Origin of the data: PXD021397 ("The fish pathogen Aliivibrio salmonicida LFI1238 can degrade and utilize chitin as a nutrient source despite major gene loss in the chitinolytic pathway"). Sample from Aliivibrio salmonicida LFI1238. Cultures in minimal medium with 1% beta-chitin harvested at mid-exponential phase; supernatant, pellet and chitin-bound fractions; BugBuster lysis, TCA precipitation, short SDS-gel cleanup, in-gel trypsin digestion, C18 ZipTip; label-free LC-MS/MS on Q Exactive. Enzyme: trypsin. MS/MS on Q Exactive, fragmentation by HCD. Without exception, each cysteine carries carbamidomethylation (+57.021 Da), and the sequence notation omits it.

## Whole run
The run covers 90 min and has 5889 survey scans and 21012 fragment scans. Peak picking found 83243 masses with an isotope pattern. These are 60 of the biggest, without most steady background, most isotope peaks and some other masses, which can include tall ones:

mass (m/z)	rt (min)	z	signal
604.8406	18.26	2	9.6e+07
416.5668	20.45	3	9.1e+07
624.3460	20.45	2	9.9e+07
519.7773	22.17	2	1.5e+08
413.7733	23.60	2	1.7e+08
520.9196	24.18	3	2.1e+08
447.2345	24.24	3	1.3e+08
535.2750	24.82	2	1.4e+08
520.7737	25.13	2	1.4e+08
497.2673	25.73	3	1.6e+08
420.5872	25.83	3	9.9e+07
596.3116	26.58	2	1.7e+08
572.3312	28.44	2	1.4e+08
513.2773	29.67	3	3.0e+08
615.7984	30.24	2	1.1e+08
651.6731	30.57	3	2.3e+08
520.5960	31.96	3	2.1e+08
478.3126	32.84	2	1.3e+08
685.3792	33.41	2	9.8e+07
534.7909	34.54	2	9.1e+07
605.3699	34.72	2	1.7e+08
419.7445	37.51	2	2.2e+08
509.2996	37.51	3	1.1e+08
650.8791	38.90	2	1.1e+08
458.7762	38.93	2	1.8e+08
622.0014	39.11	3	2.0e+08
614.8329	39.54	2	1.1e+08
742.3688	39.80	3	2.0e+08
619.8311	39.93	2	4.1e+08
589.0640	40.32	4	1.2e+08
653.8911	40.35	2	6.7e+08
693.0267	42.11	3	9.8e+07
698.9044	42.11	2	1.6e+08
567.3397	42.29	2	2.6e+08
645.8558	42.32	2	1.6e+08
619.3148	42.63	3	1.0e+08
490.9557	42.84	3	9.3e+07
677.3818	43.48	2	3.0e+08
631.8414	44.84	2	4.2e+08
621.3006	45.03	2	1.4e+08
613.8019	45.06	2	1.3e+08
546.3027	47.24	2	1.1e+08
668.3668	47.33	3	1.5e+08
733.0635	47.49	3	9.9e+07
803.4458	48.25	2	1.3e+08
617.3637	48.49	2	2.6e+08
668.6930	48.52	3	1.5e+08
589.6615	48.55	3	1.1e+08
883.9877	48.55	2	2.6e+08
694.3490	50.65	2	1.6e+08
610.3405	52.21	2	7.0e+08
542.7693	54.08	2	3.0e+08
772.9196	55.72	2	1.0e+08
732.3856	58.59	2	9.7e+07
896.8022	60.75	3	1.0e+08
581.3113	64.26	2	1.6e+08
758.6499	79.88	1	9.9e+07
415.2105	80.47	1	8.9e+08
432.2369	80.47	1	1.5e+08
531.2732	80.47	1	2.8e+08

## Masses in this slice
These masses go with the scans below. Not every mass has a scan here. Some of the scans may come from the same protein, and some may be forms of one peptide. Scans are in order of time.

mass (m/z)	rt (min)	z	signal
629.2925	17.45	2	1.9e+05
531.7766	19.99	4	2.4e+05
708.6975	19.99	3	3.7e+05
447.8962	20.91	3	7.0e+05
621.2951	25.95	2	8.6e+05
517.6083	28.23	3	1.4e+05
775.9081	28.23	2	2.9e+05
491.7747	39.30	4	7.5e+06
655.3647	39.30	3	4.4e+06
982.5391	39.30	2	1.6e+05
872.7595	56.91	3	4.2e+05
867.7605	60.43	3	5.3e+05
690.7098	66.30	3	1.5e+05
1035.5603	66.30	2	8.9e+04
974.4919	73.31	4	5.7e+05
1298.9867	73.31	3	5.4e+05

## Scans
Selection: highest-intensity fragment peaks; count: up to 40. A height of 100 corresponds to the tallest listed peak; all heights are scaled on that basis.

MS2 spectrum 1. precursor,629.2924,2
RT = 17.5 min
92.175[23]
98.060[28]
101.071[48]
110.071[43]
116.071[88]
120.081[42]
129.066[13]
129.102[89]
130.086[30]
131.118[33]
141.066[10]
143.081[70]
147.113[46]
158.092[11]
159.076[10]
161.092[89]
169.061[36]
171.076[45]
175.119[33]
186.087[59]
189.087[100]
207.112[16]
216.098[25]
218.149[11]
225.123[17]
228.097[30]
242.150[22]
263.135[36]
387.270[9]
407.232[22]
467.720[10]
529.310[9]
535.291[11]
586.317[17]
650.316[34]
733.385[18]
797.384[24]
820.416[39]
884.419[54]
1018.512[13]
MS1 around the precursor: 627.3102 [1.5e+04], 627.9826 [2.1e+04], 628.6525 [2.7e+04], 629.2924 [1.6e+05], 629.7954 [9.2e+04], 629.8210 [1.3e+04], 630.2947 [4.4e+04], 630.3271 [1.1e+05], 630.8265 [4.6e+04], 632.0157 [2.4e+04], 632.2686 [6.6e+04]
Candidates, best first: {"STGQSFDQM[Oxidation]LK": 0.99}
From: Protein PmbA (Protein TldE) (pmbA, B6EM96)
Fragment assignments: b2 = 189.087, a2 = 161.092, y1-H2O = 129.102, y7 = 884.419, immonium Q = 101.071, y1 = 147.113, b2-H2O = 171.076, immonium F = 120.081, y7-CH4SO = 820.416, y5 = 650.316, b3-H2O = 228.097, y1-NH3 = 130.086, y6 = 797.384, y3 = 407.232, y6-CH4SO = 733.385, y5-CH4SO = 586.317, y4 = 535.291

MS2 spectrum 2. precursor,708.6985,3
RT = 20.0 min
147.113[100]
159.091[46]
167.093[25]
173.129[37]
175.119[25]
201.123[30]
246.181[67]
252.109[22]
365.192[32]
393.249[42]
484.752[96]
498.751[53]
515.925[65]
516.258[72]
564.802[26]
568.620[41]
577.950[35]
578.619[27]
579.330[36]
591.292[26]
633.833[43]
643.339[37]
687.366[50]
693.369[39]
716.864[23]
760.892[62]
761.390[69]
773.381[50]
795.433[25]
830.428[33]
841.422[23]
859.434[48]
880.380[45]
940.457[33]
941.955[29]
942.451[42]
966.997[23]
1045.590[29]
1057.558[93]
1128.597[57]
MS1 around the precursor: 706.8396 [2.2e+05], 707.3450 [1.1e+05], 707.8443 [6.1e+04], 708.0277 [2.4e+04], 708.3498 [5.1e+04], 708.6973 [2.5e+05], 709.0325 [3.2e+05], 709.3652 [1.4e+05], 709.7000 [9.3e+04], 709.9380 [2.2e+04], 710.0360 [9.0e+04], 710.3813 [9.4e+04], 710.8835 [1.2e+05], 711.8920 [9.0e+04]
Candidates, best first: {"KLNM[Oxidation]TPTGHAGGIHNWFVK": 0.99}
From: Protein PmbA (Protein TldE) (pmbA, B6EM96)
Fragment assignments: y1 = 147.113, y9 = 1057.558, y14 2+ M+1 = 761.390, y2 = 246.181, y14 2+ = 760.892, y10 = 1128.597, b9 2+ = 498.751, b15 2+ = 773.381, p-CH4SO 3+ = 687.366, b8 = 859.434, immonium W = 159.091, y3 = 393.249, y17 2+ M+1 = 942.451, y5 = 693.369, y4 = 579.330, y6 = 830.428, int(IHN) = 365.192, y17 2+ = 941.955, b12 2+ = 591.292, y10 2+ = 564.802, b8-CH4SO = 795.433, b8-H2O = 841.422, int(HN) = 252.109

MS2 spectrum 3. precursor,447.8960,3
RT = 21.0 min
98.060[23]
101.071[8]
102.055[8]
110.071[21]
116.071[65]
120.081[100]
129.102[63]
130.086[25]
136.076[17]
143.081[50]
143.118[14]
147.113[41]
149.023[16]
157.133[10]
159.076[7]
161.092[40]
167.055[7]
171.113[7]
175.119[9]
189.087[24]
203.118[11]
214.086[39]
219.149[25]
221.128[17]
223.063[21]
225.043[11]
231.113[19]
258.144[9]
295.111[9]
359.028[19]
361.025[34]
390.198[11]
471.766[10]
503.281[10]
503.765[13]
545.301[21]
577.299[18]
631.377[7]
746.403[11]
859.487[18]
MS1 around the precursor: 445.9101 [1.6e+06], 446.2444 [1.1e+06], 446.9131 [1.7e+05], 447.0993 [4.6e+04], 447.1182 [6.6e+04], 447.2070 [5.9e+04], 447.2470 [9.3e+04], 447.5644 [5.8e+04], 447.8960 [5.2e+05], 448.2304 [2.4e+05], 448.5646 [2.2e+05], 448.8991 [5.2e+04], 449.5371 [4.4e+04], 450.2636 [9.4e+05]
Candidates, best first: {"STFM[Oxidation]LDKLNEK": 0.99}
From: Protein PmbA (Protein TldE) (pmbA, B6EM96)
Fragment assignments: immonium F = 120.081, y1-H2O = 129.102, y1 = 147.113, a2 = 161.092, y1-NH3 = 130.086, b2 = 189.087, y9-CH4SO 2+ = 545.301, y9 2+ = 577.299, y7 = 859.487, y8 2+ = 503.765, y6 = 746.403, y3 = 390.198, y8-CH4SO 2+ = 471.766, y4 = 503.281, y2-H2O = 258.144, immonium E = 102.055, y5 = 631.377

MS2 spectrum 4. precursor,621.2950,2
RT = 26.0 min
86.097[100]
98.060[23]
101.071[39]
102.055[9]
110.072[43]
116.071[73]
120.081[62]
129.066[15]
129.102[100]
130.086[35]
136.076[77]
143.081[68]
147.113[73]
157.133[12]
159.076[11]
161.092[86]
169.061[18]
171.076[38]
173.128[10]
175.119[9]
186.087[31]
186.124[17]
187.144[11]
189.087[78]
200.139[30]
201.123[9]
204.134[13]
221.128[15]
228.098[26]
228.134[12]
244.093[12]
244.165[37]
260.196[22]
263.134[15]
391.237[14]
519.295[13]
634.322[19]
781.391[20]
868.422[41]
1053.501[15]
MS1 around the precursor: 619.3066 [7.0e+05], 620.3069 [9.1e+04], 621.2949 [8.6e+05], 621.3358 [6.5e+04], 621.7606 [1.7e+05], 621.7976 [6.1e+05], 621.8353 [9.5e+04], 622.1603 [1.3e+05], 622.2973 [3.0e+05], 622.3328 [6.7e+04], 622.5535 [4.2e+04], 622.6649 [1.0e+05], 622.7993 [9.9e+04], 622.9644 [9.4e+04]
Relative to scan 1, the neutral mass is about 15.99 Da lighter. Recurring here: that scan's b2 and y1. Shifted by that mass: scan 1's y3 to 391.237, y4 to 519.295, y5 to 634.322, y6 to 781.391, y7 to 868.422.
Candidates, best first: {"STGQSFDQMLK": 0.99}
From: Protein PmbA (Protein TldE) (pmbA, B6EM96)
Fragment assignments: y1-H2O = 129.102, immonium L/I = 86.097, a2 = 161.092, b2 = 189.087, y1 = 147.113, immonium F = 120.081, y7 = 868.422, immonium Q = 101.071, b2-H2O = 171.076, y1-NH3 = 130.086, int(GQ) = 186.087, b3-H2O = 228.098, y2 = 260.196, y6 = 781.391, y5 = 634.322, y9 = 1053.501, y3 = 391.237, y4 = 519.295, int(DQ) = 244.093, int(TG) = 159.076

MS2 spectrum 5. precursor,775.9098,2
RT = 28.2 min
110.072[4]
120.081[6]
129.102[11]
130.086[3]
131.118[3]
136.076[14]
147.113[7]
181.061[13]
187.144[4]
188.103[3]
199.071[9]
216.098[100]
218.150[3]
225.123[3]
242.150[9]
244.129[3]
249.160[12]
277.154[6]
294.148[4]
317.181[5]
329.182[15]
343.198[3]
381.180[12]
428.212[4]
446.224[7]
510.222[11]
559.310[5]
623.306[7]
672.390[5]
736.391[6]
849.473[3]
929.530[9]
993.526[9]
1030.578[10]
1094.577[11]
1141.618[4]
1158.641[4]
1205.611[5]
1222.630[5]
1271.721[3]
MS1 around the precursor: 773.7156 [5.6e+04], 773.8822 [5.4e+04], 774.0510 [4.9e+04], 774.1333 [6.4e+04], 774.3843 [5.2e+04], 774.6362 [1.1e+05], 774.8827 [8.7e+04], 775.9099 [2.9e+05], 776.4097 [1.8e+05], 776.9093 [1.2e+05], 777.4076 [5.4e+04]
Candidates, best first: {"SQIQTGSILIESM[Oxidation]K": 0.99}
From: Protein PmbA (Protein TldE) (pmbA, B6EM96)
Fragment assignments: b2 = 216.098, b3 = 329.182, y3 = 381.180, y10 = 1094.577, y4 = 510.222, y1-H2O = 129.102, y10-CH4SO = 1030.578, y9 = 993.526, int(QI) = 242.150, y9-CH4SO = 929.530, b2-NH3 = 199.071, y5 = 623.306, y1 = 147.113, y4-CH4SO = 446.224, y6 = 736.391, y5-CH4SO = 559.310, y3-CH4SO = 317.181, y11-NH3 = 1205.611, y11 = 1222.630, y6-CH4SO = 672.390, y11-CH4SO = 1158.641, y2 = 294.148, int(IQT) = 343.198, y1-NH3 = 130.086, y7 = 849.473, a2 = 188.103, y12-CH4SO = 1271.721

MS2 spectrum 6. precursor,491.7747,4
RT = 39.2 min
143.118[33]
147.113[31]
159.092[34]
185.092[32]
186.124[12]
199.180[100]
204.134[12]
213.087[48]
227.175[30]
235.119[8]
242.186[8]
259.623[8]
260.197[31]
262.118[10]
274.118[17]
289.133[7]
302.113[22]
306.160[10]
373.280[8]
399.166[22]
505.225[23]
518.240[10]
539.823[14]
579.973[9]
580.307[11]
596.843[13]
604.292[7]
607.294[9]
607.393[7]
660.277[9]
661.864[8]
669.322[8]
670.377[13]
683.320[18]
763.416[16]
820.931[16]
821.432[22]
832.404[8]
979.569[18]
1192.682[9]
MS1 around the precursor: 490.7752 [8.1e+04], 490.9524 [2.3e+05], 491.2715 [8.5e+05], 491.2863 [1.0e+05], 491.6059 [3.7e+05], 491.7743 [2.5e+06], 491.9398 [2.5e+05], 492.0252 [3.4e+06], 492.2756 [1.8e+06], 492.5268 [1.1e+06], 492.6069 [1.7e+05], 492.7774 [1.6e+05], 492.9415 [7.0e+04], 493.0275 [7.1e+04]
Candidates, best first: {"ILPDWFNVSERPHILK": 0.99}
From: Protein PmbA (Protein TldE) (pmbA, B6EM96)
Fragment assignments: a2 = 199.180, int(PD) = 213.087, immonium W = 159.092, int(PD-CO) = 185.092, y1 = 147.113, y2 = 260.197, b2 = 227.175, int(PDW) = 399.166, y13 2+ M+1 = 821.432, int(DW) = 302.113, y8 = 979.569, int(DW-CO) = 274.118, y13 2+ = 820.931, y12 2+ = 763.416, y9 2+ = 539.823, y11 2+ = 670.377, y10 2+ = 596.843, y14 3+ M+1 = 580.307, int(FN) = 262.118, y10 = 1192.682, y14 3+ = 579.973, int(PDWFN) = 660.277, int(PH) = 235.119, y3 = 373.280, y11-NH3 2+ = 661.864, y2-H2O = 242.186, y5 = 607.393

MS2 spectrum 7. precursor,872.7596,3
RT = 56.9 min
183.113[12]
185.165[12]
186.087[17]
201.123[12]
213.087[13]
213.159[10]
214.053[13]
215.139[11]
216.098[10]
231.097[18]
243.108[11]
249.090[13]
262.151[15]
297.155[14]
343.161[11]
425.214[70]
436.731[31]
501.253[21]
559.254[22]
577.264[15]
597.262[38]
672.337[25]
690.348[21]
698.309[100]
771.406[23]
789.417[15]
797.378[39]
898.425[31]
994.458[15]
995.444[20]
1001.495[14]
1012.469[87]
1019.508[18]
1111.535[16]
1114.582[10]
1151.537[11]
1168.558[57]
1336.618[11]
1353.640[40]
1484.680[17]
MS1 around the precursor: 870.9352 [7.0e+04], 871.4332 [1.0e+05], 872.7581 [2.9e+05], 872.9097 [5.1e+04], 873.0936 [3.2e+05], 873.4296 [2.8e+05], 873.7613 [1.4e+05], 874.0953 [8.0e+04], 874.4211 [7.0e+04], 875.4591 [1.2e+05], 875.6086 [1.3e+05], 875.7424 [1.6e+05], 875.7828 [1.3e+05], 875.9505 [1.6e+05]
Candidates, best first: {"TM[Oxidation]GTGLLVTELMGQGVNTVTGDYSR": 0.99}
From: Protein PmbA (Protein TldE) (pmbA, B6EM96)
Fragment assignments: y6 = 698.309, y9 = 1012.469, y3 = 425.214, y11 = 1168.558, y13 = 1353.640, y7 = 797.378, y5 = 597.262, y8 = 898.425, b7-H2O = 672.337, b8-H2O = 771.406, b6-H2O = 559.254, b7 = 690.348, y9-NH3 = 995.444, int(TE) = 231.097, b10 = 1019.508, y14 = 1484.680, int(GQ) = 186.087, y10 = 1111.535, y2 = 262.151, b8 = 789.417, y9-H2O = 994.458, b6 = 577.264, b10-H2O = 1001.495, int(TE-H2O) = 213.087, b2 = 249.090, int(VT) = 201.123, int(VT-H2O) = 183.113, int(LV-CO) = 185.165, b4-CH4SO = 343.161, y13-NH3 = 1336.618, int(GQG) = 243.108, y11-NH3 = 1151.537, int(NT) = 216.098, int(LV) = 213.159, b11-H2O = 1114.582

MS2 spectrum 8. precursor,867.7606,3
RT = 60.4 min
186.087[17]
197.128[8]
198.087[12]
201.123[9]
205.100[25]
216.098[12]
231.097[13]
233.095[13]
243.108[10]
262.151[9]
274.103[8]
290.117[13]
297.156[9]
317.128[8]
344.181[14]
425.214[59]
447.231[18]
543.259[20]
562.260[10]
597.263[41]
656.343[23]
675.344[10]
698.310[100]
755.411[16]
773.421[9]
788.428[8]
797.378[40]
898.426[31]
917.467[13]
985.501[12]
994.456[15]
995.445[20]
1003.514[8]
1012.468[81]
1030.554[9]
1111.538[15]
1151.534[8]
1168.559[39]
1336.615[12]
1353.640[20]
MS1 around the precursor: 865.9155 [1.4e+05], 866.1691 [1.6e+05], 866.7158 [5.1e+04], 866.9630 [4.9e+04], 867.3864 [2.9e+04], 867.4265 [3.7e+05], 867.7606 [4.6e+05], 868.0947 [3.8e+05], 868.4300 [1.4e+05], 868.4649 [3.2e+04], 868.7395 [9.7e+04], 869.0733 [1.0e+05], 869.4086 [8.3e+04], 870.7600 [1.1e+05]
Candidates, best first: {"TMGTGLLVTELMGQGVNTVTGDYSR isolated at M+1": 0.99}
From: Protein PmbA (Protein TldE) (pmbA, B6EM96)
Fragment assignments: y6 = 698.310, y9 = 1012.468, y3 = 425.214, y5 = 597.263, y7 = 797.378, y11 = 1168.559, y8 = 898.426, a2 = 205.100, b7-H2O = 656.343, b6-H2O = 543.259, y9-NH3 = 995.445, y13 = 1353.640, int(GQ) = 186.087, b8-H2O = 755.411, y10 = 1111.538, y9-H2O = 994.456, int(TEL) = 344.181, b2 = 233.095, int(TE) = 231.097, b3 = 290.117, b10-H2O = 985.501, int(NT) = 216.098, int(NT-H2O) = 198.087, y13-NH3 = 1336.615, int(GQG) = 243.108, int(VT) = 201.123, y2 = 262.151, b8 = 773.421, int(TGD) = 274.103, y11-NH3 = 1151.534, b10 = 1003.514, int(MGQ) = 317.128

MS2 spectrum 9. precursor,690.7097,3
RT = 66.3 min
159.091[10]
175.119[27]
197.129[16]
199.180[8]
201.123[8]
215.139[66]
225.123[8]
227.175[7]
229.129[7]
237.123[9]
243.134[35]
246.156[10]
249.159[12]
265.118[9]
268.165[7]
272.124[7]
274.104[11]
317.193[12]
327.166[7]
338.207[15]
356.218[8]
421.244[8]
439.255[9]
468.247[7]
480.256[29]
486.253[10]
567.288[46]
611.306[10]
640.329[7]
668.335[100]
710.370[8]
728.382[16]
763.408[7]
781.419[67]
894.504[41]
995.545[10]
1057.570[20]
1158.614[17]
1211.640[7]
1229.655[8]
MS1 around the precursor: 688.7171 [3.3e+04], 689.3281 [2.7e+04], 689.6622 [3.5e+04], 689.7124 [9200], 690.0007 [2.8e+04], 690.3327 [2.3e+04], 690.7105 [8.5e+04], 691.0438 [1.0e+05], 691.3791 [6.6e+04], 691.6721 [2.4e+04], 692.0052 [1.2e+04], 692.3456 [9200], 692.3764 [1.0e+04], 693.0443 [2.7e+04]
Candidates, best first: {"EIITDGVLATYLLTSYAAR": 0.99}
From: Protein PmbA (Protein TldE) (pmbA, B6EM96)
Fragment assignments: y6 = 668.335, y7 = 781.419, a2 = 215.139, y5 = 567.288, y8 = 894.504, b2 = 243.134, y4 = 480.256, y1 = 175.119, y9 = 1057.570, y10 = 1158.614, b7 = 728.382, b3-H2O = 338.207, y3 = 317.193, int(TDG) = 274.104, b6-H2O = 611.306, y2 = 246.156, b10-H2O = 995.545, int(TY-CO) = 237.123, int(TY) = 265.118, b4-H2O = 439.255, y11 = 1229.655, int(II-CO) = 199.180, b3 = 356.218, b7-H2O = 710.370, b2-H2O = 225.123, int(DGV) = 272.124, y2-NH3 = 229.129, y7-H2O = 763.408, y11-H2O = 1211.640, int(II) = 227.175

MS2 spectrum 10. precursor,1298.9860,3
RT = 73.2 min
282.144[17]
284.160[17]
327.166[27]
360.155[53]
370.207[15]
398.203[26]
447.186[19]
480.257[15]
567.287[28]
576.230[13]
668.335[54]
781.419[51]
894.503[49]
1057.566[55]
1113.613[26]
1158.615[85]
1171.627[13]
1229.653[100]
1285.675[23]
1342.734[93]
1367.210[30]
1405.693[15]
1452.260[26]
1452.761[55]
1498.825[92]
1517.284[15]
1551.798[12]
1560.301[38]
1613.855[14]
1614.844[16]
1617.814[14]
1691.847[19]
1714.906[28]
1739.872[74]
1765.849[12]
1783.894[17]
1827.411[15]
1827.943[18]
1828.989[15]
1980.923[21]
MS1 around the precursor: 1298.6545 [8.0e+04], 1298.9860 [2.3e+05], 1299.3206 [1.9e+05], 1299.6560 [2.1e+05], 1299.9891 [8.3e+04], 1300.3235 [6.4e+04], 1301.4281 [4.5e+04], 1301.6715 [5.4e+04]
Candidates, best first: {"GLASSPFDSEGLYTQDREIITDGVLATYLLTSYAAR isolated at M+1": 0.99}
From: Protein PmbA (Protein TldE) (pmbA, B6EM96)
Fragment assignments: y11 = 1229.653, y12 = 1342.734, y14 = 1498.825, y10 = 1158.615, y31 2+ = 1739.872, y26 2+ M+1 = 1452.761, y9 = 1057.566, y6 = 668.335, int(PFD) = 360.155, y7 = 781.419, y8 = 894.503, y28 2+ = 1560.301, y24 2+ = 1367.210, y5 = 567.287, y16 = 1714.906, y26 2+ = 1452.260, b5-H2O = 398.203, y20 2+ = 1113.613, y23 2+ = 1285.675, int(SPFD) = 447.186, y4 = 480.257, y15 = 1613.855, y29 2+ = 1617.814, int(PFDSE) = 576.230

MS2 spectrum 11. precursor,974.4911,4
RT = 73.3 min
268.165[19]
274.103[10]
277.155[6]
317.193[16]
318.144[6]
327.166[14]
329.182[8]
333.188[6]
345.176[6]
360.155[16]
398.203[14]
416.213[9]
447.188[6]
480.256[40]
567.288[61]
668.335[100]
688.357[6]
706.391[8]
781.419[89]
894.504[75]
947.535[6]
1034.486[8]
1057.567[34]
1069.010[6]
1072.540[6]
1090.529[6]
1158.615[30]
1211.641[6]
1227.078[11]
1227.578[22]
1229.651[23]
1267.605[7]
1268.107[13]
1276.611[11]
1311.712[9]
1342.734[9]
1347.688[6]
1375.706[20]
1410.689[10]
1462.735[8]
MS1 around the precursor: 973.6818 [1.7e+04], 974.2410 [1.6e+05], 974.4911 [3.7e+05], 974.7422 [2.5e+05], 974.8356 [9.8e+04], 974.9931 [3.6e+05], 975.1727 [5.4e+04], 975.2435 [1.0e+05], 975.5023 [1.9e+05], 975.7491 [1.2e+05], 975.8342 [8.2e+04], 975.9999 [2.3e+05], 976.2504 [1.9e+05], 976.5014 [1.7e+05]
Candidates, best first: {"GLASSPFDSEGLYTQDREIITDGVLATYLLTSYAAR isolated at M+1": 0.90}
From: Protein PmbA (Protein TldE) (pmbA, B6EM96)
Fragment assignments: y6 = 668.335, y7 = 781.419, y8 = 894.504, y5 = 567.288, y4 = 480.256, y9 = 1057.567, y10 = 1158.615, y11 = 1229.651, b23 2+ M+1 = 1227.578, int(PFD) = 360.155, y3 = 317.193, b5-H2O = 398.203, b24-NH3 2+ = 1268.107, b24 2+ = 1276.611, b23 2+ = 1227.078, b27-NH3 2+ = 1410.689, int(SEG) = 274.103, y12 = 1342.734, b5 = 416.213, b4 = 329.182, b24-H2O 2+ = 1267.605, y11-H2O = 1211.641, int(SPFD) = 447.188, b20 2+ = 1090.529, int(LY) = 277.155

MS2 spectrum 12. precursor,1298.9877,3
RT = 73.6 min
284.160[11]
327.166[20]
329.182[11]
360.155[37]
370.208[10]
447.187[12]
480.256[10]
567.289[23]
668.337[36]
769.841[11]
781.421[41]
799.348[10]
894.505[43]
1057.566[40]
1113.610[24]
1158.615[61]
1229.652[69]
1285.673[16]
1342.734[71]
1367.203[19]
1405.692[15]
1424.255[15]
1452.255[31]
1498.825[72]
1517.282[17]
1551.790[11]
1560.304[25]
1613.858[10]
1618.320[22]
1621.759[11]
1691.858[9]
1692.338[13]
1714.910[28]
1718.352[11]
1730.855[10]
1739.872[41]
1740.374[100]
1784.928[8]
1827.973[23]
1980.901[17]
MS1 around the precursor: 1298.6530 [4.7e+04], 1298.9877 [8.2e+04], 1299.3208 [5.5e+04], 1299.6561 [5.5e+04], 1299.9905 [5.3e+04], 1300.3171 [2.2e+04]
Candidates, best first: {"GLASSPFDSEGLYTQDREIITDGVLATYLLTSYAAR isolated at M+1": 0.99}
From: Protein PmbA (Protein TldE) (pmbA, B6EM96)
Fragment assignments: y31 2+ M+1 = 1740.374, y14 = 1498.825, y12 = 1342.734, y11 = 1229.652, y10 = 1158.615, y8 = 894.505, y31 2+ = 1739.872, y7 = 781.421, y9 = 1057.566, int(PFD) = 360.155, y6 = 668.337, y26 2+ = 1452.255, y16 = 1714.910, y28 2+ = 1560.304, y20 2+ = 1113.610, y5 = 567.289, y17 = 1827.973, y24 2+ = 1367.203, y23 2+ = 1285.673, int(SPFD) = 447.187, b4 = 329.182, y28-NH3 2+ = 1551.790, y4 = 480.256, y31-H2O 2+ = 1730.855, y15 = 1613.858

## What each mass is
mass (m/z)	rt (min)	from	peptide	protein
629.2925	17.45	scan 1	STGQSFDQM[Oxidation]LK	pmbA
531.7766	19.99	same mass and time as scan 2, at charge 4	KLNM[Oxidation]TPTGHAGGIHNWFVK	pmbA
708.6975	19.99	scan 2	KLNM[Oxidation]TPTGHAGGIHNWFVK	pmbA
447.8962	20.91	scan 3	STFM[Oxidation]LDKLNEK	pmbA
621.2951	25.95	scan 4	STGQSFDQMLK	pmbA
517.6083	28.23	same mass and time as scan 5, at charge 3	SQIQTGSILIESM[Oxidation]K	pmbA
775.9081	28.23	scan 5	SQIQTGSILIESM[Oxidation]K	pmbA
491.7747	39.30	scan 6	ILPDWFNVSERPHILK	pmbA
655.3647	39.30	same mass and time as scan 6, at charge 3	ILPDWFNVSERPHILK	pmbA
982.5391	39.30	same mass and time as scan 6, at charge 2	ILPDWFNVSERPHILK	pmbA
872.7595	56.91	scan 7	TM[Oxidation]GTGLLVTELMGQGVNTVTGDYSR	pmbA
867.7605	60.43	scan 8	TMGTGLLVTELMGQGVNTVTGDYSR isolated at M+1	pmbA
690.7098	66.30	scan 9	EIITDGVLATYLLTSYAAR	pmbA
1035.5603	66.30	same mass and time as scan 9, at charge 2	EIITDGVLATYLLTSYAAR	pmbA
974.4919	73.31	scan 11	GLASSPFDSEGLYTQDREIITDGVLATYLLTSYAAR isolated at M+1	pmbA
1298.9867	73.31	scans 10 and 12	GLASSPFDSEGLYTQDREIITDGVLATYLLTSYAAR isolated at M+1	pmbA

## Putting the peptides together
- Scans 1, 2, 3, 4, 5, 6, 7, 8, 9, 10, 11 and 12: 8 peptides of Protein PmbA (Protein TldE) (pmbA, B6EM96). These scans cover residues 270-387 and 430-443 of its 447 residues.